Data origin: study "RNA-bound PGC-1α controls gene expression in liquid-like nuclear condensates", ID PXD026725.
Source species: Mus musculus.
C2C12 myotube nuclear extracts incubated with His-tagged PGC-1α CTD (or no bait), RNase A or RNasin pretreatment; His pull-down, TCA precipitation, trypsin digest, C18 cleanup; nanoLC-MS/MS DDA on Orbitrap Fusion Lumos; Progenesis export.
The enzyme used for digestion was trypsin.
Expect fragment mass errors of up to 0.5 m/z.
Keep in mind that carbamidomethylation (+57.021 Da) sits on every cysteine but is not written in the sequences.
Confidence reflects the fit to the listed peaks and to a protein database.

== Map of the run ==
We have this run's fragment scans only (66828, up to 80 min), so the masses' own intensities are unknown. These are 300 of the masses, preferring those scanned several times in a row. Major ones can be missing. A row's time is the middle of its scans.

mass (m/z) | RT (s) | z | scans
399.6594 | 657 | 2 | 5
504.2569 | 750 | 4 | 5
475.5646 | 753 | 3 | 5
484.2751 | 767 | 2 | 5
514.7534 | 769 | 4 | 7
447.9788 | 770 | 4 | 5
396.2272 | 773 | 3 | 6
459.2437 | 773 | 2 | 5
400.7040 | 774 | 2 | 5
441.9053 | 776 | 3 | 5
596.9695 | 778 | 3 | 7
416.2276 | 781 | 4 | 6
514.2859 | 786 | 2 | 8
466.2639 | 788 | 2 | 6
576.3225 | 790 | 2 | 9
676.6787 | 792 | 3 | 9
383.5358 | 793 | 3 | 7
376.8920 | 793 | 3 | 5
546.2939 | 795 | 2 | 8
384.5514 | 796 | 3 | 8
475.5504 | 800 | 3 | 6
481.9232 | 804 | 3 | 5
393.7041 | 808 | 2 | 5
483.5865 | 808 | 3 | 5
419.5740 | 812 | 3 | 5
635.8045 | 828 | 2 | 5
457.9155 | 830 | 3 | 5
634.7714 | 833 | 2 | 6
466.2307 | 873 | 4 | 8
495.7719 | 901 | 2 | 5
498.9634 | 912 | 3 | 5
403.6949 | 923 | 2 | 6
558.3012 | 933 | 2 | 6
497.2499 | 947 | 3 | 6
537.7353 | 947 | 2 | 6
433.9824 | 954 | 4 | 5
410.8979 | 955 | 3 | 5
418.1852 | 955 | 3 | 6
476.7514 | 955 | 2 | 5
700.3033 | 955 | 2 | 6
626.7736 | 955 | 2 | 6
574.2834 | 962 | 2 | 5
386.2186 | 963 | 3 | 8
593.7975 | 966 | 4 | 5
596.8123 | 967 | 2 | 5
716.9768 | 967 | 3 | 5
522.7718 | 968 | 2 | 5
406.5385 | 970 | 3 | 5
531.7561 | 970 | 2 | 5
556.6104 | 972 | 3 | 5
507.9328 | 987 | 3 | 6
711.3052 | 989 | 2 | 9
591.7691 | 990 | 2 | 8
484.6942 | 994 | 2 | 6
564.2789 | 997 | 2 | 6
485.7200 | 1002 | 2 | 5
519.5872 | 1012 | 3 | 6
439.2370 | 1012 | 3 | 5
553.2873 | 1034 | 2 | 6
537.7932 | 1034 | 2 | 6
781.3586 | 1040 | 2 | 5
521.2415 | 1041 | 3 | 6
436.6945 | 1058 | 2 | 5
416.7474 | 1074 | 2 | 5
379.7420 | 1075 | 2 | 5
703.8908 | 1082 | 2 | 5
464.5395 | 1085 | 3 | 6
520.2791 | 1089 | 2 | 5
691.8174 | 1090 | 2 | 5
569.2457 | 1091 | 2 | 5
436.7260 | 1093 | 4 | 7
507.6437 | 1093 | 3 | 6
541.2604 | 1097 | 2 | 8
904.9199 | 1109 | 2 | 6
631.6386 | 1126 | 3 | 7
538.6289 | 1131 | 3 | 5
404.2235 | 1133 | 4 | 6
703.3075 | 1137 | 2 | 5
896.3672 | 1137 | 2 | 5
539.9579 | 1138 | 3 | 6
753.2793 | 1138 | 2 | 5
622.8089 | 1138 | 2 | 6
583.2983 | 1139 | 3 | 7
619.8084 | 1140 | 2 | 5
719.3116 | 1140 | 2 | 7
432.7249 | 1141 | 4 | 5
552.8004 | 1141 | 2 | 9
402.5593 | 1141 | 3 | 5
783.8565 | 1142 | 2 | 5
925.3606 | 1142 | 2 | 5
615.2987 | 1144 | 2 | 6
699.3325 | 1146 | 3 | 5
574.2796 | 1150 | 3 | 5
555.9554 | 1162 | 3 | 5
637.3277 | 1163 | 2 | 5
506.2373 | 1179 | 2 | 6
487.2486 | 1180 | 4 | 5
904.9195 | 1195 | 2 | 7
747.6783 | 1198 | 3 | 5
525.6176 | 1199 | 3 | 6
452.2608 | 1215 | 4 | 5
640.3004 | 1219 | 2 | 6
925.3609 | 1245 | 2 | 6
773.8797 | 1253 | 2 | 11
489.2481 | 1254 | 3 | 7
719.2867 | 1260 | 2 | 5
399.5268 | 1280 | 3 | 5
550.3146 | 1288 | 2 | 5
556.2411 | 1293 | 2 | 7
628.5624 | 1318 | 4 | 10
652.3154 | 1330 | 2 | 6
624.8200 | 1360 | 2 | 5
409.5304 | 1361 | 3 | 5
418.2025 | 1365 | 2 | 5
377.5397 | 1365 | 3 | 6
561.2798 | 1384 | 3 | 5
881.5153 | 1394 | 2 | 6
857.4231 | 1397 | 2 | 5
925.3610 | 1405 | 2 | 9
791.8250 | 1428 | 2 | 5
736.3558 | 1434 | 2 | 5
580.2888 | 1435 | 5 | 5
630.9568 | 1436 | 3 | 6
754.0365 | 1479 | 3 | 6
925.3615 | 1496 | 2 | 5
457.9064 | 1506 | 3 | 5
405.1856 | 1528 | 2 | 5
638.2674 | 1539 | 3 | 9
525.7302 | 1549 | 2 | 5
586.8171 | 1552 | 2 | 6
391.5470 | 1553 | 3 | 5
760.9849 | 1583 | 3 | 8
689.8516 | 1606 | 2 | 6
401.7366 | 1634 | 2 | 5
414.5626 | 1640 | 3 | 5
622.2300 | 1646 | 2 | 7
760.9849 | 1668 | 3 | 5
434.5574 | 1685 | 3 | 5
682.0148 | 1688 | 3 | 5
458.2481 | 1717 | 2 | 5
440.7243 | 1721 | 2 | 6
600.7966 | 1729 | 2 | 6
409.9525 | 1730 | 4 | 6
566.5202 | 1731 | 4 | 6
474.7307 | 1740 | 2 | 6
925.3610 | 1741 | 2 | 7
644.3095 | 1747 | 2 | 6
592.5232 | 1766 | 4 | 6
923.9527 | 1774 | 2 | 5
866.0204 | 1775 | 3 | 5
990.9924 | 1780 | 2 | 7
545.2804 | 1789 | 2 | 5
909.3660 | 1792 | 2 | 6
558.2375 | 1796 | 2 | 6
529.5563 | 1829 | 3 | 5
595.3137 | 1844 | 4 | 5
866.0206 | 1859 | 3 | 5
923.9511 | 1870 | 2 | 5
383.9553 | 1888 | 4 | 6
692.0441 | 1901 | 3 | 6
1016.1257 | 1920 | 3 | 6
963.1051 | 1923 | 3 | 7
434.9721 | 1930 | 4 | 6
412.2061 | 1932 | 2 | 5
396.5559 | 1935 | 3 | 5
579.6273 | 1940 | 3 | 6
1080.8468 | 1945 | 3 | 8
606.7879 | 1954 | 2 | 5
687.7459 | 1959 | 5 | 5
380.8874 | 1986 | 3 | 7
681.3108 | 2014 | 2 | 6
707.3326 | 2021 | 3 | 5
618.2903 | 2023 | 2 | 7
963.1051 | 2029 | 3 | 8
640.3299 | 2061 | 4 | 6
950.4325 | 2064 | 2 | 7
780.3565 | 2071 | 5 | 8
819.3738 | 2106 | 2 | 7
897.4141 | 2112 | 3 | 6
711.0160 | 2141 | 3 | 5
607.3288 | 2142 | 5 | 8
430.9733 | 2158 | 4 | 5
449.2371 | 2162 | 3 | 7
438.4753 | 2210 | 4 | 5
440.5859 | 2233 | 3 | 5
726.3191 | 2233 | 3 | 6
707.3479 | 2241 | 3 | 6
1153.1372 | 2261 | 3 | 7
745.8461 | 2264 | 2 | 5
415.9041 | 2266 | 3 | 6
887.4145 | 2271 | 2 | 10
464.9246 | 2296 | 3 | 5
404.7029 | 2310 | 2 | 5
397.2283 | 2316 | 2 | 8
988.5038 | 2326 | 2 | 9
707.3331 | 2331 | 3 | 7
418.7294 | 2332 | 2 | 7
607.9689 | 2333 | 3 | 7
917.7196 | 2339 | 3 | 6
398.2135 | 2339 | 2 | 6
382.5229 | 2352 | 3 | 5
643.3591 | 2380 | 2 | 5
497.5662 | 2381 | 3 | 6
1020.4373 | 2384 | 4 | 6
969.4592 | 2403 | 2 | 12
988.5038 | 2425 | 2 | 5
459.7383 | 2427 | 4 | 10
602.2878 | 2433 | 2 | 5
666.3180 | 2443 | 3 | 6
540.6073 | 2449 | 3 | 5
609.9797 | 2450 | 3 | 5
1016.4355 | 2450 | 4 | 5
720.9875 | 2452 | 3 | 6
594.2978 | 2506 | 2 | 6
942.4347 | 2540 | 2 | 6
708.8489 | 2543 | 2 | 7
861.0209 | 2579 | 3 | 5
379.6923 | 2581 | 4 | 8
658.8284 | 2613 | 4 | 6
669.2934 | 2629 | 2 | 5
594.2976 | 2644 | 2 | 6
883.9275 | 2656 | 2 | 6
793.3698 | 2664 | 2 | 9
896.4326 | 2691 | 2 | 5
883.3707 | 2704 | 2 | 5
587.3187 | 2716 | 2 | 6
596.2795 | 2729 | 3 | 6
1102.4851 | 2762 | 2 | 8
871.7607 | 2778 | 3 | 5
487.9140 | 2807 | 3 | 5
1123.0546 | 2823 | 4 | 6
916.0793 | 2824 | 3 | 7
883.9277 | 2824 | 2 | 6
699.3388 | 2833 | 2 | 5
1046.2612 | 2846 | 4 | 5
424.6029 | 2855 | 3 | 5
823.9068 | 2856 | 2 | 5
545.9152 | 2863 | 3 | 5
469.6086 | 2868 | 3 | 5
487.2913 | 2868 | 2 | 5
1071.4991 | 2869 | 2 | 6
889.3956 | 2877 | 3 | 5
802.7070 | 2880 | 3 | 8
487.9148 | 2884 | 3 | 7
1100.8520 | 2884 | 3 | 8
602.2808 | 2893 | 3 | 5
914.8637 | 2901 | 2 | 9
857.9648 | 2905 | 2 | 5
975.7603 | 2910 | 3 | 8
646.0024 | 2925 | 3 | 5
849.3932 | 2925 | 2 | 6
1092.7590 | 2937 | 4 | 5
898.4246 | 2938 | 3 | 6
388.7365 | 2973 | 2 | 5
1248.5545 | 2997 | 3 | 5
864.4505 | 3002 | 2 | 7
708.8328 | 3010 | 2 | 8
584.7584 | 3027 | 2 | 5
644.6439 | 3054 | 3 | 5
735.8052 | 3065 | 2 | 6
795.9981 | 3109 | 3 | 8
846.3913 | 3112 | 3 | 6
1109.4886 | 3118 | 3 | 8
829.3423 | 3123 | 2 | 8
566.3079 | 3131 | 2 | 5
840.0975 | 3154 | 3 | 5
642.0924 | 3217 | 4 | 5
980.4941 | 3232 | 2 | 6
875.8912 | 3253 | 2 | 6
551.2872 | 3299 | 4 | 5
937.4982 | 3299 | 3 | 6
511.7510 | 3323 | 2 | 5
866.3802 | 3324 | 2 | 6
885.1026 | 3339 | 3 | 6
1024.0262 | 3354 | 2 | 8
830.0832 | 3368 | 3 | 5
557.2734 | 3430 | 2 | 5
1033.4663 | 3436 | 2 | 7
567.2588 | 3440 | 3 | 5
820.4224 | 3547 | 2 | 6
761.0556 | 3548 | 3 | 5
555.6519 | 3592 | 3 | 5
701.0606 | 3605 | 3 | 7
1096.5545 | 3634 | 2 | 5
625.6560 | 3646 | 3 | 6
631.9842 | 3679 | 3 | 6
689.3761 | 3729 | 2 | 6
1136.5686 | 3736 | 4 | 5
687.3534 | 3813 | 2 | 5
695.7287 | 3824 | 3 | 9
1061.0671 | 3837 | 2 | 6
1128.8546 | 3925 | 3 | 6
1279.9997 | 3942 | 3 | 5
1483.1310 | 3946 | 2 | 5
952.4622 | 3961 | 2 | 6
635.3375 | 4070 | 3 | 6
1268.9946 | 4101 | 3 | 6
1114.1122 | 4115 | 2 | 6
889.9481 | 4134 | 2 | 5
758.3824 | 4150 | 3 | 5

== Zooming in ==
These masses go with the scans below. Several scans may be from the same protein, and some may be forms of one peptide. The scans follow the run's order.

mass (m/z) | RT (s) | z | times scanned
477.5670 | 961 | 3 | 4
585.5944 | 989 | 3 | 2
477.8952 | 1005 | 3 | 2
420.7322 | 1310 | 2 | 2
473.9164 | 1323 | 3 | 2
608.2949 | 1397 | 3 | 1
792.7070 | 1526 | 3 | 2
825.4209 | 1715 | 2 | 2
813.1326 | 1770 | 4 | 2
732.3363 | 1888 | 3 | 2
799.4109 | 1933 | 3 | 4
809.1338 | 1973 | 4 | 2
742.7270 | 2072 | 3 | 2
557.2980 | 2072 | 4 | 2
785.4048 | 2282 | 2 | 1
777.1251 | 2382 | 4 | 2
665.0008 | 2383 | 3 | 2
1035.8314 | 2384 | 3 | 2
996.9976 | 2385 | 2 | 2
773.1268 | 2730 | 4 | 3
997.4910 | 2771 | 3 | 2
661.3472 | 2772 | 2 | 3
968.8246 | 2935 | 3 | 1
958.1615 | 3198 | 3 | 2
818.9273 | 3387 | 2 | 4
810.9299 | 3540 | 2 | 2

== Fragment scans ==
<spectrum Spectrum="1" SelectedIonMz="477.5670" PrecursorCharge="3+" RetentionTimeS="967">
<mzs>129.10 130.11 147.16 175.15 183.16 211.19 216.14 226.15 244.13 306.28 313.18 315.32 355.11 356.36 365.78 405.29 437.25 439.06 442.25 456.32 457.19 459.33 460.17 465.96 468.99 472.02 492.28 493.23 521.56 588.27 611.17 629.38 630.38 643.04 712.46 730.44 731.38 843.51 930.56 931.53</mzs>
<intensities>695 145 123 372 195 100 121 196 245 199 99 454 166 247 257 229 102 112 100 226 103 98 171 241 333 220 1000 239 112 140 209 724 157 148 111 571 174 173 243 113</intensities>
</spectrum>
Explained peaks:
| m/z | ion |
|---|---|
| 175.15 | y1+ +R |
| 405.29 | y3+ +TE |
| 492.28 | y4+ +S |
| 629.38 | y5+ +H |
| 315.32 | y5++ |
| 730.44 | y6+ +T |
| 365.78 | y6++ |
| 843.51 | y7+ +L |
| 930.56 | y8+ +S |
| 465.96 | y8++ |
| 588.27 | b5+ |
| 712.46 | y6-H2O+ |
| 643.04 | y11-H2O++ |
| 472.02 | parent-H2O+++ |
| 493.23 | y4+ 13C |
| 630.38 | y5+ 13C |
| 731.38 | y6+ 13C |
| 931.53 | y8+ 13C |
Best candidate: KENESLTHSTER
Conf.: 0.99
Protein: Palladin (Palld, Q9ET54)

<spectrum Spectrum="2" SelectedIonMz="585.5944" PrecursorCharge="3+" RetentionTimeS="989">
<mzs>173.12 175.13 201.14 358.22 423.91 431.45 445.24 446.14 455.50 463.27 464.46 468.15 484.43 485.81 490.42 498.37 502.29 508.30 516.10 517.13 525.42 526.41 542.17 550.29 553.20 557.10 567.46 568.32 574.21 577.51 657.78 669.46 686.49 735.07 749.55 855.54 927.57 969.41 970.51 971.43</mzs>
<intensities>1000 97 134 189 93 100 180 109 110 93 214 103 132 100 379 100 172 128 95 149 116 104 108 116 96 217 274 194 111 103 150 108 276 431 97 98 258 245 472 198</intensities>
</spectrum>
Explained peaks:
| m/z | ion |
|---|---|
| 358.22 | y4+ |
| 445.24 | y5+ +S |
| 502.29 | y6+ +G |
| 927.57 | y10+ |
| 464.46 | y10++ |
| 557.10 | y12++ +GQ |
| 657.78 | y14++ +SD |
| 686.49 | y15++ +G |
| 735.07 | y16++ +P |
| 490.42 | y16+++ |
| 173.12 | b2+ +DG |
| 463.27 | b10++ |
Best candidate: DGNPGSDGQPGRDGSPGGK
Conf.: 0.99
Protein: Collagen alpha-1(III) chain (Col3a1, P08121)

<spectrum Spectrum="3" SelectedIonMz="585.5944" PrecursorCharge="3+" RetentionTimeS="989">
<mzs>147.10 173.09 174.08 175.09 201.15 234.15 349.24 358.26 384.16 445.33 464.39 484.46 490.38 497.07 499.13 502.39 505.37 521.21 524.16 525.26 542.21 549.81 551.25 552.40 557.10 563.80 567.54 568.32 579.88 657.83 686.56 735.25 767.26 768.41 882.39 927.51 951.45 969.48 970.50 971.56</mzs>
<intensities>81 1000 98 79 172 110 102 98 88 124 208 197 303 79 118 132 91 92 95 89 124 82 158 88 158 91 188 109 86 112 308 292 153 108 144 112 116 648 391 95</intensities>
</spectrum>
Same precursor as scan 2 and at about the same time. Recurring here: that scan's y6+, y10+, y10++, y12++, y14++, y15++, y16++ and y16+++.
Explained peaks:
| m/z | ion |
|---|---|
| 147.10 | y1+ +K |
| 358.26 | y4+ +PGG |
| 445.33 | y5+ +S |
| 502.39 | y6+ +G |
| 927.51 | y10+ |
| 464.39 | y10++ |
| 557.10 | y12++ +GQ |
| 657.83 | y14++ +SD |
| 686.56 | y15++ +G |
| 735.25 | y16++ +P |
| 490.38 | y16+++ |
| 173.09 | b2+ +DG |
| 384.16 | b4+ +NP |
| 579.88 | parent-H2O+++ |
Best candidate: DGNPGSDGQPGRDGSPGGK
Conf.: 0.99
Protein: Collagen alpha-1(III) chain (Col3a1, P08121)

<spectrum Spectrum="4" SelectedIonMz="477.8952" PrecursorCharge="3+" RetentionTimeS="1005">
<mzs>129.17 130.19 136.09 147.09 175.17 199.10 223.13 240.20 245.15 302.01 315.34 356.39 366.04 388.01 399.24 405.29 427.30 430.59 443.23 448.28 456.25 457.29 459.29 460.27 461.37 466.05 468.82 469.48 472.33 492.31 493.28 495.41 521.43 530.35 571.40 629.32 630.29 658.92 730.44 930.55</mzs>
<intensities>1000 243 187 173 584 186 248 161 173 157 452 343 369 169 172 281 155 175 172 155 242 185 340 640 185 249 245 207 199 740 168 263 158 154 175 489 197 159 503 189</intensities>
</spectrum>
Relative to scan 1, this peptide measures about 0.98 Da heavier. Recurring here: that scan's y3+, y4+, y5+, y5++, y6+, y6++, y8+ and y8++.
Explained peaks:
| m/z | ion |
|---|---|
| 175.17 | y1+ +R |
| 405.29 | y3+ +TE |
| 492.31 | y4+ +S |
| 629.32 | y5+ +H |
| 315.34 | y5++ |
| 730.44 | y6+ +T |
| 366.04 | y6++ |
| 930.55 | y8+ +SL |
| 466.05 | y8++ |
| 530.35 | y9++ +E |
| 521.43 | y9-H2O++ |
| 240.20 | b2-H2O+ |
| 472.33 | parent-H2O+++ |
| 493.28 | y4+ 13C |
| 630.29 | y5+ 13C |
Best candidate: KEN[Deamidated]ESLTHSTER
Conf.: 0.95
Protein: Palladin (Palld, Q9ET54)

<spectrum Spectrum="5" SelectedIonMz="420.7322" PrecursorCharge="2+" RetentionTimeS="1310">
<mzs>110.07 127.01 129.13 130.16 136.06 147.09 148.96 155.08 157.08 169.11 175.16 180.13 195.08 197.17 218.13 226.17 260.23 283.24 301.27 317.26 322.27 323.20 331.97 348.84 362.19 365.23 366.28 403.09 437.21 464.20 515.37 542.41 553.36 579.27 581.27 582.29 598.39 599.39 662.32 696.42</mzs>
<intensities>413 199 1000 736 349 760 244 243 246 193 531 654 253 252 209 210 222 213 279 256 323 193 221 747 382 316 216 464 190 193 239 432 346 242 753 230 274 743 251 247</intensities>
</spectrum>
Explained peaks:
| m/z | ion |
|---|---|
| 147.09 | y1+ +K |
| 260.23 | y2+ +I |
| 317.26 | y3+ +G |
| 542.41 | y5+ +PQ |
| 599.39 | y6+ +G |
| 696.42 | y7+ +P |
| 348.84 | y7++ |
| 581.27 | b7+ |
| 129.13 | y1-H2O+ |
| 127.01 | b2-H2O+ |
| 582.29 | b7+ 13C |
Best candidate: GSPGPQGIK
Conf.: 0.99
Protein: Collagen alpha-1(III) chain (Col3a1, P08121)

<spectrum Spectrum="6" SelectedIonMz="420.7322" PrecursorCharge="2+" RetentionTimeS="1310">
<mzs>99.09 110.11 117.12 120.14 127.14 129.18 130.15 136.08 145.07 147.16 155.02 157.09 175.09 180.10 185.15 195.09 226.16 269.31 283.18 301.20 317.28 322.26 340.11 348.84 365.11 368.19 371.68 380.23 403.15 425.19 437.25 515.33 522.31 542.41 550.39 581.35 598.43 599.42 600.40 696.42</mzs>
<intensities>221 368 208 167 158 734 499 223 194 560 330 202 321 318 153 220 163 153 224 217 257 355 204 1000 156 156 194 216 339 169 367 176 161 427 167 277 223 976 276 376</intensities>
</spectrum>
Same precursor as scan 5 and at about the same time. Recurring here: that scan's b7+, y1+, y3+, y5+, y6+, y7+ and y7++.
Explained peaks:
| m/z | ion |
|---|---|
| 147.16 | y1+ +K |
| 317.28 | y3+ +GI |
| 542.41 | y5+ +PQ |
| 599.42 | y6+ +G |
| 696.42 | y7+ +P |
| 348.84 | y7++ |
| 145.07 | b2+ +GS |
| 581.35 | b7+ |
| 129.18 | y1-H2O+ |
| 127.14 | b2-H2O+ |
| 117.12 | a2+ |
| 600.40 | y6+ 13C |
Best candidate: GSPGPQGIK
Conf.: 0.99
Protein: Collagen alpha-1(III) chain (Col3a1, P08121)

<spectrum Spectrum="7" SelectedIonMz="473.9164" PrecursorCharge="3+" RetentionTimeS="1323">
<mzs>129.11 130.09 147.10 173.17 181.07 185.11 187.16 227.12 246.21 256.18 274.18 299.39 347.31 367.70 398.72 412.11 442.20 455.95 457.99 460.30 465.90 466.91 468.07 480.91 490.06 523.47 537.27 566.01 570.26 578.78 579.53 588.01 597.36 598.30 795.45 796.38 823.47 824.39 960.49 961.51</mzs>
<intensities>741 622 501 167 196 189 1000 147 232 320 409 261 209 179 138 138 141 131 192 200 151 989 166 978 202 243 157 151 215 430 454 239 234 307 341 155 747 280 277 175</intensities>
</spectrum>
Explained peaks:
| m/z | ion |
|---|---|
| 147.10 | y2+ +GA |
| 246.21 | y3+ +V |
| 347.31 | y4+ +T |
| 460.30 | y5+ +I |
| 274.18 | b2+ +IC |
| 960.49 | b8+ |
| 480.91 | b8++ |
| 537.27 | b9++ +I |
| 588.01 | b10++ +T |
| 129.11 | y2-H2O+ |
| 442.20 | y5-H2O+ |
| 256.18 | b2-H2O+ |
| 961.51 | b8+ 13C |
Best candidate: ICKIMDQAITVGA
Conf.: 0.80

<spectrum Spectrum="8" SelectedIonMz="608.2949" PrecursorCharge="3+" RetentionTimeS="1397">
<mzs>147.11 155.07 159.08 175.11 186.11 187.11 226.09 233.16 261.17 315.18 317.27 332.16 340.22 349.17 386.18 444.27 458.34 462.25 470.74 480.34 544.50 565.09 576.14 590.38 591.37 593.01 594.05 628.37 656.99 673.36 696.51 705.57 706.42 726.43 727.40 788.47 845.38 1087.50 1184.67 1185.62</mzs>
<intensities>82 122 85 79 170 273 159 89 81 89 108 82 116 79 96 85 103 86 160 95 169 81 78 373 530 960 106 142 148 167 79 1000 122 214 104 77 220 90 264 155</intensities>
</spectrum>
Explained peaks:
| m/z | ion |
|---|---|
| 175.11 | y1+ +R |
| 458.34 | y4+ +PGE |
| 673.36 | y7+ +SGA |
| 788.47 | y8+ +D |
| 845.38 | y9+ +G |
| 1087.50 | y12+ +GGK |
| 544.50 | y12++ |
| 1184.67 | y13+ +P |
| 593.01 | y13++ |
| 628.37 | y14++ +A |
| 656.99 | y15++ +G |
| 705.57 | y16++ +P |
| 470.74 | y16+++ |
| 187.11 | b2+ +GE |
| 576.14 | b14++ |
| 696.51 | y16-H2O++ |
| 159.08 | a2+ |
| 315.18 | a4+ |
| 1185.62 | y13+ 13C |
Best candidate: GEVGAPGAPGGKGDSGAPGER
Conf.: 0.99
Protein: Collagen alpha-1(III) chain (Col3a1, P08121)

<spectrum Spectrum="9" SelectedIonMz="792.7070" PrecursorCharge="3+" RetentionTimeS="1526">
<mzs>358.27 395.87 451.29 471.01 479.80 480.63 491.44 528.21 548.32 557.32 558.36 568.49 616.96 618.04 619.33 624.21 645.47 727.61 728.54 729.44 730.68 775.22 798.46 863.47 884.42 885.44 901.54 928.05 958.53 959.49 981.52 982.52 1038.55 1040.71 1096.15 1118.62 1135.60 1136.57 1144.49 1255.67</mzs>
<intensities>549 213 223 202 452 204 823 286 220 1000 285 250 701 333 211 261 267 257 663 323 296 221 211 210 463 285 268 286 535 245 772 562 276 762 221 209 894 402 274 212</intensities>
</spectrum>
Explained peaks:
| m/z | ion |
|---|---|
| 358.27 | y4+ |
| 884.42 | y10+ |
| 981.52 | y11+ +P |
| 491.44 | y11++ |
| 1038.55 | y12+ +G |
| 1135.60 | y13+ +P |
| 568.49 | y13++ |
| 616.96 | y14++ +P |
| 645.47 | y15++ +G |
| 1144.49 | b13+ |
| 548.32 | b6-H2O+ |
| 885.44 | y10+ 13C |
| 982.52 | y11+ 13C |
| 1136.57 | y13+ 13C |
Best candidate: GEPGPQGHAGAQGPPGPPGNNGSPGGK
Conf.: 0.90
Protein: Collagen alpha-1(III) chain (Col3a1, P08121)

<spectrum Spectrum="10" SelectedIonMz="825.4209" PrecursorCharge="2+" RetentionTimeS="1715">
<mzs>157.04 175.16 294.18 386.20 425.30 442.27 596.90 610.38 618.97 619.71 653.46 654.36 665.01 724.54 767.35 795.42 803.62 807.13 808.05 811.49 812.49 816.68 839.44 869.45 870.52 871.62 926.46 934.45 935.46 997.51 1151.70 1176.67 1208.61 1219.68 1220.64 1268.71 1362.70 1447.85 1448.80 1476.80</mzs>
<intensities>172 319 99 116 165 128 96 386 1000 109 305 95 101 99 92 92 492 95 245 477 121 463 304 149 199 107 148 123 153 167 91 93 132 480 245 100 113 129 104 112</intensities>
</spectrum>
Explained peaks:
| m/z | ion |
|---|---|
| 175.16 | y1+ +R |
| 442.27 | y4+ +PGI |
| 653.46 | y7+ +PGG |
| 811.49 | y9+ +GT |
| 926.46 | y10+ +D |
| 618.97 | y13++ +PGR |
| 157.04 | b2+ +GV |
| 724.54 | b8+ |
| 839.44 | b9+ +D |
| 997.51 | b11+ +GT |
| 1151.70 | b13+ +PG |
| 1208.61 | b14+ +G |
| 1362.70 | b16+ +PG |
| 425.30 | y4-NH3+ |
| 1219.68 | y13-NH3+ |
| 1476.80 | y16-NH3+ |
| 386.20 | a5+ |
| 816.68 | parent-H2O++ |
| 654.36 | y7+ 13C |
| 812.49 | y9+ 13C |
| 1220.64 | y13-NH3+ 13C |
Best candidate: GVAGEPGRDGTPGGPGIR
Conf.: 0.99
Protein: Collagen alpha-1(III) chain (Col3a1, P08121)

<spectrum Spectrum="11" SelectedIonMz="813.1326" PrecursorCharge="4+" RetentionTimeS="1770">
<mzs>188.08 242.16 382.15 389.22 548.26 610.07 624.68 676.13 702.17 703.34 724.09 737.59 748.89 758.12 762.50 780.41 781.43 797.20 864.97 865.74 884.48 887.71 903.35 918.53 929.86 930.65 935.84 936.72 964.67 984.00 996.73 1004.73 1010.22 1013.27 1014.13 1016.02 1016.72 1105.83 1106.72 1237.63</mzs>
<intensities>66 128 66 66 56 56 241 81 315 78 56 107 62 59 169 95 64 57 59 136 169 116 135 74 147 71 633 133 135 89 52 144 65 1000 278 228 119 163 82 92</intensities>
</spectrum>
Explained peaks:
| m/z | ion |
|---|---|
| 918.53 | y10+ |
| 610.07 | y13++ +SGR |
| 887.71 | y19++ |
| 624.68 | y20+++ +P |
| 1013.27 | y22++ +PG |
| 1105.83 | y24++ +GK |
| 737.59 | y24+++ |
| 884.48 | y29+++ |
| 903.35 | y30+++ +G |
| 1016.02 | y34+++ |
| 1016.72 | b23++ |
| 935.84 | y20++ or y31+++ |
| 964.67 | y21++ or y32+++ |
Best candidate: GM[Oxidation]PGSPGGPGNDGKPGPPGSQGESGRPGPPGPSGPR
Conf.: 0.90
Protein: Collagen alpha-1(III) chain (Col3a1, P08121)

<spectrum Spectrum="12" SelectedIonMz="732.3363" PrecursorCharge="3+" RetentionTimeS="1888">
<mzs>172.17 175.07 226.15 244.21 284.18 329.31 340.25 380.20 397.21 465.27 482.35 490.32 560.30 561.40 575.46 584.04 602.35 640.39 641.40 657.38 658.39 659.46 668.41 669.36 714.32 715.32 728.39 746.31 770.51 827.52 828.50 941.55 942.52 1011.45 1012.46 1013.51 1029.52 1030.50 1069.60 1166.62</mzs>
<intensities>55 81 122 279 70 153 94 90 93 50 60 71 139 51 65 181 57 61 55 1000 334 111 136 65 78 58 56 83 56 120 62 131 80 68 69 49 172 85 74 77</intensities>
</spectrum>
Explained peaks:
| m/z | ion |
|---|---|
| 175.07 | y1+ +R |
| 560.30 | y6+ |
| 657.38 | y7+ +P |
| 329.31 | y7++ |
| 770.51 | y8+ +L |
| 827.52 | y9+ +G |
| 941.55 | y10+ +N |
| 1166.62 | y13+ +PGA |
| 584.04 | y13++ |
| 244.21 | b5++ |
| 602.35 | b6+ +D |
| 746.31 | b8+ +GS |
| 1029.52 | b11+ +PGE |
| 640.39 | y7-NH3+ |
| 284.18 | b3-H2O+ |
| 728.39 | b8-H2O+ |
| 561.40 | y6+ 13C |
| 658.39 | y7+ 13C |
| 828.50 | y9+ 13C |
| 942.52 | y10+ 13C |
| 1030.50 | b11+ 13C |
Best candidate: GEDGKDGSPGEPGANGLPGAAGER
Conf.: 0.99
Protein: Collagen alpha-1(III) chain (Col3a1, P08121)

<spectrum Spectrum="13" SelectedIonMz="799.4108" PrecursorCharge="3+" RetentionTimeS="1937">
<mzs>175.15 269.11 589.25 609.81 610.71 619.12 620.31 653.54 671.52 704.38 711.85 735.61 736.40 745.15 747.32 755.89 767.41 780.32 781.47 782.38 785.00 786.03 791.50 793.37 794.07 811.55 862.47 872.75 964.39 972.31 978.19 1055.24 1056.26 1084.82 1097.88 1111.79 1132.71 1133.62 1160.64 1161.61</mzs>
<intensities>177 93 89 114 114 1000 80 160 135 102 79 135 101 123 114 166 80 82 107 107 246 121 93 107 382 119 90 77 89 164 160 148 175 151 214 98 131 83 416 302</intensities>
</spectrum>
Against scan 10, the neutral mass is about 746.38 Da heavier. Shared peaks include that scan's y1+, y7+, y9+ and y13++.
Explained peaks:
| m/z | ion |
|---|---|
| 175.15 | y1+ +R |
| 653.54 | y7+ |
| 811.55 | y9+ +GT |
| 619.12 | y13++ |
| 711.85 | y15++ +GE |
| 269.11 | b4+ |
| 1160.64 | b14+ |
| 872.75 | b20++ |
| 978.19 | b23++ +PGG |
| 1055.24 | b25++ +PG |
| 1111.79 | b26++ +I |
| 747.32 | b9+ or y16++ |
| 1132.71 | y25-H2O++ or a14+ |
| 1161.61 | b14+ 13C |
Best candidate: GGPGPAGPRGVAGEPGRDGTPGGPGIR
Conf.: 0.90
Protein: Collagen alpha-1(III) chain (Col3a1, P08121)

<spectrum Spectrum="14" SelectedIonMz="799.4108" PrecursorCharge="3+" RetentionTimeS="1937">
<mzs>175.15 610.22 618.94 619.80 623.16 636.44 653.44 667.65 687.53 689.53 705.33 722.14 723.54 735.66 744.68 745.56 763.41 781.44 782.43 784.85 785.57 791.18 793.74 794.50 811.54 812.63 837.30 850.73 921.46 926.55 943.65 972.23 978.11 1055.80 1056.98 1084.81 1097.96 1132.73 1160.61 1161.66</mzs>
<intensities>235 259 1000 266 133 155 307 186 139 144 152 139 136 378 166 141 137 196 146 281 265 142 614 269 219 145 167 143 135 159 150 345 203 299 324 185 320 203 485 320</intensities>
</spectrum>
Same precursor as scan 13 and at about the same time. Shared peaks include scan 13's b14+, b23++, y1+, y7+, y9+ and y13++.
Explained peaks:
| m/z | ion |
|---|---|
| 175.15 | y1+ +R |
| 653.44 | y7+ |
| 811.54 | y9+ +GT |
| 926.55 | y10+ +D |
| 618.94 | y13++ +PGR |
| 1160.61 | b14+ |
| 921.46 | b21++ |
| 978.11 | b23++ +GG |
| 636.44 | y7-NH3+ |
| 735.66 | b17++ or b26-H2O+++ |
| 812.63 | y9+ 13C |
| 1161.66 | b14+ 13C |
Best candidate: GGPGPAGPRGVAGEPGRDGTPGGPGIR
Conf.: 0.90
Protein: Collagen alpha-1(III) chain (Col3a1, P08121)

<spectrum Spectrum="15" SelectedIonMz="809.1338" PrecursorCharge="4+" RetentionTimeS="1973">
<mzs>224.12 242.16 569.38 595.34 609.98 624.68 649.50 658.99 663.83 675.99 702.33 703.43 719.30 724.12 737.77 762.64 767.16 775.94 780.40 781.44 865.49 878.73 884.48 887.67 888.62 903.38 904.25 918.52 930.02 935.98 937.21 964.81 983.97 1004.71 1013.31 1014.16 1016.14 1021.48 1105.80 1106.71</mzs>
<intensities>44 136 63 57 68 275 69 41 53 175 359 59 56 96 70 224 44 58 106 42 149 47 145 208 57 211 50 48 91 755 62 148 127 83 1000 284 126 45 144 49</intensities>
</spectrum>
Relative to scan 11, this peptide measures about 16.00 Da lighter. Shared peaks include that scan's y13++, y19++, y20+++, y22++, y24++, y29+++, y30+++ and y34+++.
Explained peaks:
| m/z | ion |
|---|---|
| 918.52 | y10+ |
| 609.98 | y13++ +SGR |
| 887.67 | y19++ |
| 935.98 | y20++ +P |
| 624.68 | y20+++ |
| 1013.31 | y22++ +PG |
| 675.99 | y22+++ |
| 1105.80 | y24++ +GK |
| 775.94 | y25+++ +D |
| 865.49 | y28+++ +PGN |
| 884.48 | y29+++ +G |
| 903.38 | y30+++ +G |
| 1016.14 | y34+++ |
| 964.81 | y21++ or y32+++ |
Best candidate: GMPGSPGGPGNDGKPGPPGSQGESGRPGPPGPSGPR
Conf.: 0.90
Protein: Collagen alpha-1(III) chain (Col3a1, P08121)

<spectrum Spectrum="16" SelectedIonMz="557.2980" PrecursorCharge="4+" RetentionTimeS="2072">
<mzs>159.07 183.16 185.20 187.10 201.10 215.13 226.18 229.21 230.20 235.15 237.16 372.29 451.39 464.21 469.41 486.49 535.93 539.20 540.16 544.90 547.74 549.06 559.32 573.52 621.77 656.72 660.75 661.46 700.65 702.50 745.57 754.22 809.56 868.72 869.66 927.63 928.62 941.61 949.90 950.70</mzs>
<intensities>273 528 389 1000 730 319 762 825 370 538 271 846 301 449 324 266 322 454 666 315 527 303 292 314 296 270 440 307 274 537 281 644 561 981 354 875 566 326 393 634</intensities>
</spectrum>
Explained peaks:
| m/z | ion |
|---|---|
| 372.29 | y3+ +PKK |
| 702.50 | y6+ +TTK |
| 927.63 | y8+ +PQ |
| 754.22 | y12++ |
| 868.72 | y14++ +TQ |
| 949.90 | y15++ +Y |
| 229.21 | b2+ +LD |
| 201.10 | a2+ |
| 159.07 | W immonium |
| 928.62 | y8+ 13C |
Best candidate: LDVYTQWHQQPQTTKPKK
Conf.: 0.99
Protein: Palladin (Palld, Q9ET54)

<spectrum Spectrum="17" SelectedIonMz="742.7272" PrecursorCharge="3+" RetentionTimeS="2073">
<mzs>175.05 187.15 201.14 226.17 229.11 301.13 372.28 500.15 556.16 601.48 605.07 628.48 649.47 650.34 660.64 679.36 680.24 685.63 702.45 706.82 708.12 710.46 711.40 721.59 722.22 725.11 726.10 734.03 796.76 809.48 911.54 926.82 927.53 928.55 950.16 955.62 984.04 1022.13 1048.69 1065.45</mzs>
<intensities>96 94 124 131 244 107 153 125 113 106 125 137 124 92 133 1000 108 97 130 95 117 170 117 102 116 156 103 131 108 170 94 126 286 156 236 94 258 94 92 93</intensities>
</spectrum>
Same neutral mass as scan 16, at another charge and at about the same time. The peaks in common include scan 16's b2+, y3+, y6+, y8+ and y15++.
Explained peaks:
| m/z | ion |
|---|---|
| 372.28 | y3+ +PKK |
| 601.48 | y5+ +TK |
| 702.45 | y6+ +T |
| 927.53 | y8+ +PQ |
| 950.16 | y15++ |
| 229.11 | b2+ +LD |
| 201.14 | a2+ |
| 928.55 | y8+ 13C |
Best candidate: LDVYTQWHQQPQTTKPKK
Conf.: 0.90
Protein: Palladin (Palld, Q9ET54)

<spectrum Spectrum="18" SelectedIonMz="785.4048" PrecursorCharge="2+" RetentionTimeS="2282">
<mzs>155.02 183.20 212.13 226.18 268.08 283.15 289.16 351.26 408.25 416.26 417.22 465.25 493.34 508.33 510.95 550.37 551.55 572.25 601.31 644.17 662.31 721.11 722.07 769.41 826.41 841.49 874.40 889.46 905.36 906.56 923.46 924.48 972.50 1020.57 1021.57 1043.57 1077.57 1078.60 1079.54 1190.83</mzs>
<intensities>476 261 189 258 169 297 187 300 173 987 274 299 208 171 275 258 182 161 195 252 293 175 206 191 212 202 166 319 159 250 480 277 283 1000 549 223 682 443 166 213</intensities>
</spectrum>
Explained peaks:
| m/z | ion |
|---|---|
| 416.26 | y4+ |
| 601.31 | y6+ +GQ |
| 769.41 | y8+ +PA |
| 826.41 | y9+ +G |
| 923.46 | y10+ +P |
| 1020.57 | y11+ +P |
| 510.95 | y11++ |
| 1077.57 | y12+ +G |
| 155.02 | b2+ +GP |
| 226.18 | b3+ +A |
| 283.15 | b4+ +G |
| 493.34 | b6+ +PI |
| 550.37 | b7+ +G |
| 906.56 | y10-NH3+ |
| 465.25 | a6+ |
| 417.22 | y4+ 13C |
| 924.48 | y10+ 13C |
| 1021.57 | y11+ 13C |
| 1078.60 | y12+ 13C |
Best candidate: GPAGPIGPPGPAGQPGDK
Conf.: 0.99
Protein: Collagen alpha-1(III) chain (Col3a1, P08121)

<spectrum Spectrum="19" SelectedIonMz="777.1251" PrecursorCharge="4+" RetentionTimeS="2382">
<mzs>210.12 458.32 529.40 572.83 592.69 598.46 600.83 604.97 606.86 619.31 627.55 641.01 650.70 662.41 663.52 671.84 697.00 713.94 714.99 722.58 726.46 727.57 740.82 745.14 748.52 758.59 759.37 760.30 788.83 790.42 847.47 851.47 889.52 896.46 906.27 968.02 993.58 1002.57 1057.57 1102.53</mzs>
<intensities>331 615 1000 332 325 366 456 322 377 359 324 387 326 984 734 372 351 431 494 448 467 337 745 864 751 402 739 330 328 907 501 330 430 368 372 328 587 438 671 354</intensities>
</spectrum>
Explained peaks:
| m/z | ion |
|---|---|
| 458.32 | y4+ |
| 662.41 | y6+ +GM[Oxidation] |
| 790.42 | y7+ +Q |
| 1057.57 | y10+ +PGL |
| 748.52 | b19++ |
| 1102.53 | b28++ |
Best candidate: GGAGPPGPEGGKGPAGPPGPPGASGSPGLQGM[Oxidation]PGER
Conf.: 0.90
Protein: Collagen alpha-1(III) chain (Col3a1, P08121)

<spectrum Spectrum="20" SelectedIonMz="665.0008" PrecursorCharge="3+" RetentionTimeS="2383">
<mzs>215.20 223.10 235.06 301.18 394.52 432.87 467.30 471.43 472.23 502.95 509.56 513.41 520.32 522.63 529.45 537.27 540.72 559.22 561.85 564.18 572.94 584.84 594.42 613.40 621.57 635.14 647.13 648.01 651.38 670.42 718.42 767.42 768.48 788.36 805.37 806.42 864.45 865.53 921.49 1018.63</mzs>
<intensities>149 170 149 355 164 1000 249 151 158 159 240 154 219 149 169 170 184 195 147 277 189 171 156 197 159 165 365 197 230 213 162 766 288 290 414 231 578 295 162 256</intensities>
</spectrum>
Explained peaks:
| m/z | ion |
|---|---|
| 301.18 | y3+ +PGK |
| 215.20 | y5++ +GA |
| 613.40 | y7+ +PS |
| 670.42 | y8+ +G |
| 767.42 | y9+ +P |
| 864.45 | y10+ +P |
| 432.87 | y10++ |
| 921.49 | y11+ +G |
| 1018.63 | y12+ +P |
| 768.48 | y9+ 13C |
| 865.53 | y10+ 13C |
Best candidate: GLPGPPGNNGNPGPPGPSGAPGK
Conf.: 0.90
Protein: Collagen alpha-1(III) chain (Col3a1, P08121)

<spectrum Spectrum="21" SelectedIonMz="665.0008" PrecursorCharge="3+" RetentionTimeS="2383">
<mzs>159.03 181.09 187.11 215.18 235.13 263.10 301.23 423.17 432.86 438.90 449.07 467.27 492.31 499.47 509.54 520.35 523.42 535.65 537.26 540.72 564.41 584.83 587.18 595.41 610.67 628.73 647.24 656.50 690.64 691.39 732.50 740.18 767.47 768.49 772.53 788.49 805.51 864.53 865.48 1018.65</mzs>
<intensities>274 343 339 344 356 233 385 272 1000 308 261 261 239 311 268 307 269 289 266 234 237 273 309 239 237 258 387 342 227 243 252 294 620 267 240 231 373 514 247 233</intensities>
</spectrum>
Same precursor as scan 20 and at about the same time. The peaks in common include that scan's y3+, y5++, y9+, y10+, y10++ and y12+.
Explained peaks:
| m/z | ion |
|---|---|
| 301.23 | y3+ +PGK |
| 215.18 | y5++ +GA |
| 767.47 | y9+ |
| 864.53 | y10+ +P |
| 432.86 | y10++ |
| 1018.65 | y12+ +PG |
| 537.26 | b12++ |
| 595.41 | y14++ or y7-H2O+ |
| 690.64 | b8+ or b16++ |
| 768.49 | y9+ 13C |
| 865.48 | y10+ 13C |
Best candidate: GLPGPPGNNGNPGPPGPSGAPGK
Conf.: 0.90
Protein: Collagen alpha-1(III) chain (Col3a1, P08121)

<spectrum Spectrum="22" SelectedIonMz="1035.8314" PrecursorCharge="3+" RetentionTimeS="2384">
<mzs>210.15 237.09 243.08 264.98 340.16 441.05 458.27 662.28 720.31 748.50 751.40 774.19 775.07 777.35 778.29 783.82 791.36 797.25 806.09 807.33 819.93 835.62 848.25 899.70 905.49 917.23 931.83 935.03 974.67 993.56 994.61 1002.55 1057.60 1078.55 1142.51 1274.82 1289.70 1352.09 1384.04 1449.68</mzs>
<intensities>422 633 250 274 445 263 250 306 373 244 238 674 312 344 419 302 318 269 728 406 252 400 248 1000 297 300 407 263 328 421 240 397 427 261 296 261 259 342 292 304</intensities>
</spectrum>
The same neutral mass as scan 19, at another charge and at about the same time. Recurring here: scan 19's b19++, y4+, y6+ and y10+.
Explained peaks:
| m/z | ion |
|---|---|
| 458.27 | y4+ |
| 662.28 | y6+ +GM[Oxidation] |
| 1057.60 | y10+ |
| 806.09 | y17++ |
| 931.83 | y20++ +PPG |
| 1384.04 | y31++ |
| 243.08 | b4+ |
| 340.16 | b5+ +P |
| 720.31 | b9+ |
| 777.35 | b10+ +G |
| 748.50 | b19++ |
| 797.25 | b20++ +P |
Best candidate: GGAGPPGPEGGKGPAGPPGPPGASGSPGLQGM[Oxidation]PGER
Conf.: 0.90
Protein: Collagen alpha-1(III) chain (Col3a1, P08121)

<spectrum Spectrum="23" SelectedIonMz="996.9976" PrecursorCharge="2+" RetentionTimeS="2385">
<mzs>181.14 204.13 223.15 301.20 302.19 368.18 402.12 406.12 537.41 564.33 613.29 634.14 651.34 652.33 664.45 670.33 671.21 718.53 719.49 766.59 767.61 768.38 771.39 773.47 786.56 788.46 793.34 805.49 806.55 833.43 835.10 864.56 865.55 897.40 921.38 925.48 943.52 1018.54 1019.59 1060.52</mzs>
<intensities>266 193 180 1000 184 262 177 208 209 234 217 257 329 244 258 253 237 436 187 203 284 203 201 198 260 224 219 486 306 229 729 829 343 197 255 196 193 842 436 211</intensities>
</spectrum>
Same neutral mass as scan 20, at another charge and at about the same time. Shared peaks include scan 20's y3+, y7+, y8+, y9+, y10+, y11+ and y12+.
Explained peaks:
| m/z | ion |
|---|---|
| 204.13 | y2+ +GK |
| 301.20 | y3+ +P |
| 613.29 | y7+ |
| 670.33 | y8+ +G |
| 767.61 | y9+ +P |
| 864.56 | y10+ +P |
| 921.38 | y11+ +G |
| 1018.54 | y12+ +P |
| 835.10 | y19++ |
| 833.43 | a10+ |
| 786.56 | y18++ or b9-H2O+ |
| 865.55 | y10+ 13C |
| 1019.59 | y12+ 13C |
Best candidate: GLPGPPGNNGNPGPPGPSGAPGK
Conf.: 0.99
Protein: Collagen alpha-1(III) chain (Col3a1, P08121)

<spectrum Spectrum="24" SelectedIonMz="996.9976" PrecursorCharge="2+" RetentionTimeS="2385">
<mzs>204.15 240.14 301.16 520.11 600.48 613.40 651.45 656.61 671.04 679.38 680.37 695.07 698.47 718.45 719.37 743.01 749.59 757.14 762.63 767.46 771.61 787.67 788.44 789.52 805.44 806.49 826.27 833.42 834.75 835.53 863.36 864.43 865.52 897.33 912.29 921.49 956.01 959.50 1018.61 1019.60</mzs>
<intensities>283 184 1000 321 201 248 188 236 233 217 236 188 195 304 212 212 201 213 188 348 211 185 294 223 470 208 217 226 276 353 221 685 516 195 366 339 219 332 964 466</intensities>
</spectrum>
The same precursor as scan 23 and at about the same time. Recurring here: that scan's y2+, y3+, y7+, y9+, y10+, y11+ and y12+.
Explained peaks:
| m/z | ion |
|---|---|
| 204.15 | y2+ +GK |
| 301.16 | y3+ +P |
| 613.40 | y7+ |
| 767.46 | y9+ +PG |
| 864.43 | y10+ +P |
| 921.49 | y11+ +G |
| 1018.61 | y12+ +P |
| 863.36 | y20++ |
| 912.29 | y21++ +P |
| 240.14 | a3+ |
| 833.42 | a10+ |
| 1019.60 | y12+ 13C |
Best candidate: GLPGPPGNNGNPGPPGPSGAPGK
Conf.: 0.90
Protein: Collagen alpha-1(III) chain (Col3a1, P08121)

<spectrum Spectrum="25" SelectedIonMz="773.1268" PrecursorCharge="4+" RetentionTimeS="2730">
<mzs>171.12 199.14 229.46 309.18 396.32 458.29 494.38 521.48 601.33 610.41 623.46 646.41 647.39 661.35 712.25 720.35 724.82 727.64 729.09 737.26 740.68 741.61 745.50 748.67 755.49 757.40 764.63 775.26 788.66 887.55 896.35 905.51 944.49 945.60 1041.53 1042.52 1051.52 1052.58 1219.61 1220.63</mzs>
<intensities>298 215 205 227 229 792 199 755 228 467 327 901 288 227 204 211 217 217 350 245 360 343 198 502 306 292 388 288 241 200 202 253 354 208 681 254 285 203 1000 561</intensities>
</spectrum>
Against scan 19, this peptide measures about 15.99 Da lighter. The peaks in common include that scan's b19++ and y4+. Shifted by that mass: scan 19's y6+ to 646.41, y10+ to 1041.53.
Explained peaks:
| m/z | ion |
|---|---|
| 458.29 | y4+ |
| 646.41 | y6+ +GM |
| 887.55 | y8+ +LQ |
| 944.49 | y9+ +G |
| 1041.53 | y10+ +P |
| 521.48 | y10++ |
| 494.38 | b7+ |
| 720.35 | b9+ +PE |
| 748.67 | b19++ |
| 757.40 | y7-NH3+ |
| 647.39 | y6+ 13C |
| 945.60 | y9+ 13C |
| 1042.52 | y10+ 13C |
Best candidate: GGAGPPGPEGGKGPAGPPGPPGASGSPGLQGMPGER
Conf.: 0.60
Protein: Collagen alpha-1(III) chain (Col3a1, P08121), if the peptide is right

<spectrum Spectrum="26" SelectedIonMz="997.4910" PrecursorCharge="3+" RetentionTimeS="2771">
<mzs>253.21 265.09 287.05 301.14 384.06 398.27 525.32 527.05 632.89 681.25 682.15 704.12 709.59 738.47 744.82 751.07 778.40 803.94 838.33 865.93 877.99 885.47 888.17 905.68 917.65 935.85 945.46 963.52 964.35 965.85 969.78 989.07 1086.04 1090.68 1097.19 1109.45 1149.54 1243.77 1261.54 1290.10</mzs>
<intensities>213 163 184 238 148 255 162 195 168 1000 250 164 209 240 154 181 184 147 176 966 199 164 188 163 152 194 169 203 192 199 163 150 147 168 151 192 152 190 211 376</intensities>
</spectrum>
Explained peaks:
| m/z | ion |
|---|---|
| 301.14 | y3+ +GPK |
| 398.27 | y4+ +P |
| 681.25 | y7+ +PGE |
| 1109.45 | y11+ |
| 709.59 | y15++ |
| 1261.54 | b14+ |
| 1149.54 | y12-NH3+ |
| 1090.68 | y24-H2O++ |
| 945.46 | b11-H2O+ |
| 778.40 | b18-H2O++ |
| 963.52 | b11+ or y10-NH3+ |
| 682.15 | y7+ 13C |
Best candidate: GDSGPPGPQGLQGIPGTGGPPGENGKPGEPGPK
Conf.: 0.90
Protein: Collagen alpha-1(III) chain (Col3a1, P08121)

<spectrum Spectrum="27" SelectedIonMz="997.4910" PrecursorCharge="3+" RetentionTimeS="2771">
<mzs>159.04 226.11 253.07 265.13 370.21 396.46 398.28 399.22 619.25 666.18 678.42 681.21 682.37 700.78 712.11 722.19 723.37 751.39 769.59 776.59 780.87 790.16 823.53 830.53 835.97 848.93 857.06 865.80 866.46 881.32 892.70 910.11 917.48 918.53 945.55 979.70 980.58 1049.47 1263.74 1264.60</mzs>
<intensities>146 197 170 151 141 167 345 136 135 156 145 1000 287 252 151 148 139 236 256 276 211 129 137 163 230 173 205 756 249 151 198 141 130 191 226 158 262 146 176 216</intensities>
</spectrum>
Explained peaks:
| m/z | ion |
|---|---|
| 398.28 | y4+ |
| 866.46 | y9+ |
| 980.58 | y10+ +N |
| 1263.74 | y13+ +PGE |
| 865.80 | y19++ |
| 226.11 | y2-H2O+ |
| 945.55 | b11-H2O+ |
| 681.21 | y7+ or y14++ |
Best candidate: GDSGPPGPQGLQGIPGTGGPPGENGKPGEPGPK
Conf.: 0.60
Protein: Collagen alpha-1(III) chain (Col3a1, P08121), if the peptide is right

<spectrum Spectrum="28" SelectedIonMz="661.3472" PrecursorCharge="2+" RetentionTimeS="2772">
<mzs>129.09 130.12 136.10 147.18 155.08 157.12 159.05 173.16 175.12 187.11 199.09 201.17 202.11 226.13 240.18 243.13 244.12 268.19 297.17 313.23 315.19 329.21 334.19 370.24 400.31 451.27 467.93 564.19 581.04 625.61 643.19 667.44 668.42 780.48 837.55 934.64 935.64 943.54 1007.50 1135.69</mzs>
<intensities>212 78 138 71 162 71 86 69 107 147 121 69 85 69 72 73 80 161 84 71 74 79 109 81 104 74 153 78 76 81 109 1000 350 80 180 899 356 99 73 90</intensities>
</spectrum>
Explained peaks:
| m/z | ion |
|---|---|
| 175.12 | y1+ +R |
| 329.21 | y3+ +GP |
| 400.31 | y4+ +A |
| 667.44 | y7+ +PGI |
| 334.19 | y7++ |
| 780.48 | y8+ +L |
| 837.55 | y9+ +G |
| 934.64 | y10+ +P |
| 467.93 | y10++ |
| 1135.69 | y13+ +GGS |
| 187.11 | b2+ +GE |
| 244.12 | b3+ +G |
| 157.12 | y1-H2O+ |
| 226.13 | b3-H2O+ |
| 370.24 | b5-H2O+ |
| 159.05 | a2+ |
| 668.42 | y7+ 13C |
| 935.64 | y10+ 13C |
Best candidate: GEGGSPGLPGIAGPR
Conf.: 0.99
Protein: Collagen alpha-1(III) chain (Col3a1, P08121)

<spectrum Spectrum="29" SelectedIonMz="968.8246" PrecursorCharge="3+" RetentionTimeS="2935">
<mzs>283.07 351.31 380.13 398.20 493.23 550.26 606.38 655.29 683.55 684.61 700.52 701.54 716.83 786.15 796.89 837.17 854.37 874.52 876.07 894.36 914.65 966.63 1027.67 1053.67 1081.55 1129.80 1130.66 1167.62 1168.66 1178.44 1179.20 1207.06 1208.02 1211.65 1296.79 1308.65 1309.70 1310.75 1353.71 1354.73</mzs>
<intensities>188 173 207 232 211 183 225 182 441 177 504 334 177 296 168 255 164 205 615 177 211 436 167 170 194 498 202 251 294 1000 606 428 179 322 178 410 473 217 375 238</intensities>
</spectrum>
Explained peaks:
| m/z | ion |
|---|---|
| 683.55 | y7+ |
| 966.63 | y10+ +P[Oxidation]GL |
| 1053.67 | y11+ +S |
| 1167.62 | y13+ +GG |
| 1296.79 | y14+ +E |
| 1353.71 | y15+ +G |
| 876.07 | y19++ |
| 1129.80 | y25++ |
| 1178.44 | y26++ +P |
| 786.15 | y26+++ |
| 1207.06 | y27++ +G |
| 283.07 | b4+ |
| 380.13 | b5+ +P |
| 493.23 | b6+ +I |
| 550.26 | b7+ +G |
| 1308.65 | b16+ |
| 655.29 | b16++ |
| 684.61 | y7+ 13C |
| 1354.73 | y15+ 13C |
Best candidate: GPAGPIGPPGPAGQPGDKGEGGSP[Oxidation]GLP[Oxidation]GIAGPR
Conf.: 0.35
Protein: Collagen alpha-1(III) chain (Col3a1, P08121), if the peptide is right

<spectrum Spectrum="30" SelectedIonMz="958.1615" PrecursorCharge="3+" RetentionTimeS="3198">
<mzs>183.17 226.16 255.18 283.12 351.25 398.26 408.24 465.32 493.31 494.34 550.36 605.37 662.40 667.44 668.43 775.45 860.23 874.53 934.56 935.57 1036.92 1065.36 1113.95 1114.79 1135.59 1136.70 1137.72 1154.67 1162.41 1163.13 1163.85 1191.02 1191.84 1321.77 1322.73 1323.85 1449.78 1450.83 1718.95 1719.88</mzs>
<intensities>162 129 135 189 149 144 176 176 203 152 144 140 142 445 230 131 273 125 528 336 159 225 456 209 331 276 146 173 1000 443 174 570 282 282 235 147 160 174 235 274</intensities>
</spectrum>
Relative to scan 18, this peptide measures about 1302.67 Da heavier. Recurring here: scan 18's b3+, b4+, b6+ and b7+. Shifted by that mass, divided by the ion's charge: scan 18's y4+ to 1718.95 (y19+ here), y11++ to 1162.41 (y26++ here).
Explained peaks:
| m/z | ion |
|---|---|
| 667.44 | y7+ |
| 934.56 | y10+ +PGL |
| 1135.59 | y13+ +GGS |
| 1321.77 | y15+ +GE |
| 1449.78 | y16+ +K |
| 1718.95 | y19+ +PGD |
| 860.23 | y19++ |
| 1036.92 | y23++ |
| 1065.36 | y24++ +G |
| 1113.95 | y25++ +P |
| 1162.41 | y26++ +P |
| 775.45 | y26+++ |
| 1191.02 | y27++ +G |
| 226.16 | b3+ +GPA |
| 283.12 | b4+ +G |
| 493.31 | b6+ +PI |
| 550.36 | b7+ +G |
| 1154.67 | b14+ |
| 1719.88 | b20-H2O+ |
| 465.32 | a6+ |
| 255.18 | y2-NH3+ or a4+ |
| 668.43 | y7+ 13C |
| 935.57 | y10+ 13C |
| 1136.70 | y13+ 13C |
| 1322.73 | y15+ 13C |
| 1450.83 | y16+ 13C |
Best candidate: GPAGPIGPPGPAGQPGDKGEGGSPGLPGIAGPR
Conf.: 0.90
Protein: Collagen alpha-1(III) chain (Col3a1, P08121)

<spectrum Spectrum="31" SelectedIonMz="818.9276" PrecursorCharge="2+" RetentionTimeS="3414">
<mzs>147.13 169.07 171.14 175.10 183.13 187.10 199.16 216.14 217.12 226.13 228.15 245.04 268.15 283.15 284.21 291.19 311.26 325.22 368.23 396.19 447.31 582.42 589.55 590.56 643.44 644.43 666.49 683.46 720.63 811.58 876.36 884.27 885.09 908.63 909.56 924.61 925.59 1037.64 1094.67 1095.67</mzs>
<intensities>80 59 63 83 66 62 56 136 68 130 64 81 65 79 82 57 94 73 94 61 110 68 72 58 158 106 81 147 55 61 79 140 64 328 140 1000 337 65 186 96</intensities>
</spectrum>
Explained peaks:
| m/z | ion |
|---|---|
| 175.10 | y1+ +R |
| 683.46 | y7+ |
| 811.58 | y9+ +GA |
| 924.61 | y10+ +P[Oxidation] |
| 1037.64 | y11+ +I |
| 1094.67 | y12+ +G |
| 187.10 | b2+ +GE |
| 228.15 | y2-H2O+ |
| 666.49 | y7-NH3+ |
| 169.07 | b2-H2O+ |
| 582.42 | b7-H2O+ |
| 925.59 | y10+ 13C |
| 1095.67 | y12+ 13C |
Best candidate: GEMGPAGIP[Oxidation]GAPGLIGAR
Conf.: 0.80
Could also be: GEM[Oxidation]GPAGIPGAPGLIGAR (confidence 0.10)
These differ only in where the modification sits.
Protein: Collagen alpha-1(III) chain (Col3a1, P08121)

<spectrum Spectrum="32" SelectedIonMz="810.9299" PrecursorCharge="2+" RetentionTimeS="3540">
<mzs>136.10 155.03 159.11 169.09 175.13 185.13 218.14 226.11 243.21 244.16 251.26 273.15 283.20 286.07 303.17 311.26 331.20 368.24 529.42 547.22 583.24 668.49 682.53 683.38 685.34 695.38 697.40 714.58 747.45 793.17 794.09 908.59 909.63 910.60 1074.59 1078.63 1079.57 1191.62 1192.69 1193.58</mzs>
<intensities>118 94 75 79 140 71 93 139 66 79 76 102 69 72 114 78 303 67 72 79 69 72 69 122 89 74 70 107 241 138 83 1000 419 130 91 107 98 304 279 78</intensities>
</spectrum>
Explained peaks:
| m/z | ion |
|---|---|
| 175.13 | y1+ +R |
| 303.17 | y3+ +GA |
| 529.42 | y5+ +LI |
| 683.38 | y7+ +PG |
| 908.59 | y10+ +PGA |
| 1078.63 | y12+ +GI |
| 286.07 | y3-NH3+ |
| 169.09 | b2-H2O+ |
| 583.24 | b7-NH3+ |
| 695.38 | b8-H2O+ |
| 1074.59 | b13-H2O+ |
| 159.11 | a2+ |
| 685.34 | a8+ |
| 909.63 | y10+ 13C |
Best candidate: GEMGPAGIPGAPGLIGAR
Conf.: 0.90
Protein: Collagen alpha-1(III) chain (Col3a1, P08121)

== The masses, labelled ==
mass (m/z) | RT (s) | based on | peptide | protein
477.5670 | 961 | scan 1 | KENESLTHSTER | Palld
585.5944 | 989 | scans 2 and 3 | DGNPGSDGQPGRDGSPGGK | Col3a1
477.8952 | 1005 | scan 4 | KEN[Deamidated]ESLTHSTER | Palld
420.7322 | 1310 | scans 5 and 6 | GSPGPQGIK | Col3a1
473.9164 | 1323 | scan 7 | ICKIMDQAITVGA (uncertain) | -
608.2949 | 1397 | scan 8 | GEVGAPGAPGGKGDSGAPGER | Col3a1
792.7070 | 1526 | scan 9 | GEPGPQGHAGAQGPPGPPGNNGSPGGK | Col3a1
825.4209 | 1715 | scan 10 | GVAGEPGRDGTPGGPGIR | Col3a1
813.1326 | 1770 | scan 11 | GM[Oxidation]PGSPGGPGNDGKPGPPGSQGESGRPGPPGPSGPR | Col3a1
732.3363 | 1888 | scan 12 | GEDGKDGSPGEPGANGLPGAAGER | Col3a1
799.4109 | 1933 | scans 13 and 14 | GGPGPAGPRGVAGEPGRDGTPGGPGIR | Col3a1
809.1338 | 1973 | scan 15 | GMPGSPGGPGNDGKPGPPGSQGESGRPGPPGPSGPR | Col3a1
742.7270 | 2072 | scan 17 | LDVYTQWHQQPQTTKPKK | Palld
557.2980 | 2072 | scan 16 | LDVYTQWHQQPQTTKPKK | Palld
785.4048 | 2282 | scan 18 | GPAGPIGPPGPAGQPGDK | Col3a1
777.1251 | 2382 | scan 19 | GGAGPPGPEGGKGPAGPPGPPGASGSPGLQGM[Oxidation]PGER | Col3a1
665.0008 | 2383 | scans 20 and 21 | GLPGPPGNNGNPGPPGPSGAPGK | Col3a1
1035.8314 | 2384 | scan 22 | GGAGPPGPEGGKGPAGPPGPPGASGSPGLQGM[Oxidation]PGER | Col3a1
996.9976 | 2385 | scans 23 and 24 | GLPGPPGNNGNPGPPGPSGAPGK | Col3a1
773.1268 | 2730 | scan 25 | GGAGPPGPEGGKGPAGPPGPPGASGSPGLQGMPGER (uncertain) | Col3a1, if the peptide is right
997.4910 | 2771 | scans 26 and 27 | GDSGPPGPQGLQGIPGTGGPPGENGKPGEPGPK | Col3a1
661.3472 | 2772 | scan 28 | GEGGSPGLPGIAGPR | Col3a1
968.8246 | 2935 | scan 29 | GPAGPIGPPGPAGQPGDKGEGGSP[Oxidation]GLP[Oxidation]GIAGPR (only a guess) | Col3a1, if the peptide is right
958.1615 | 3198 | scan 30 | GPAGPIGPPGPAGQPGDKGEGGSPGLPGIAGPR | Col3a1
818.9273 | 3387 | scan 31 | GEMGPAGIP[Oxidation]GAPGLIGAR (site uncertain) | Col3a1
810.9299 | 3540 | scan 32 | GEMGPAGIPGAPGLIGAR | Col3a1

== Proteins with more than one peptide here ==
- Scans 1, 4, 16 and 17: 2 peptides of Palladin (Palld, Q9ET54). These scans cover residues 1294-1305 and 1348-1365 of its 1408 residues.
- Scans 2, 3, 5, 6, 8, 9, 10, 11, 12, 13, 14, 15, 18, 19, 20, 21, 22, 23, 24, 26, 28, 30, 31 and 32: 15 peptides of Collagen alpha-1(III) chain (Col3a1, P08121). These scans cover residues 368-412, 461-484, 509-571, 629-682, 695-730, 761-793, 878-900, 968-976 and 1012-1030 of its 1464 residues. Scans 25, 27 and 29 may belong here too.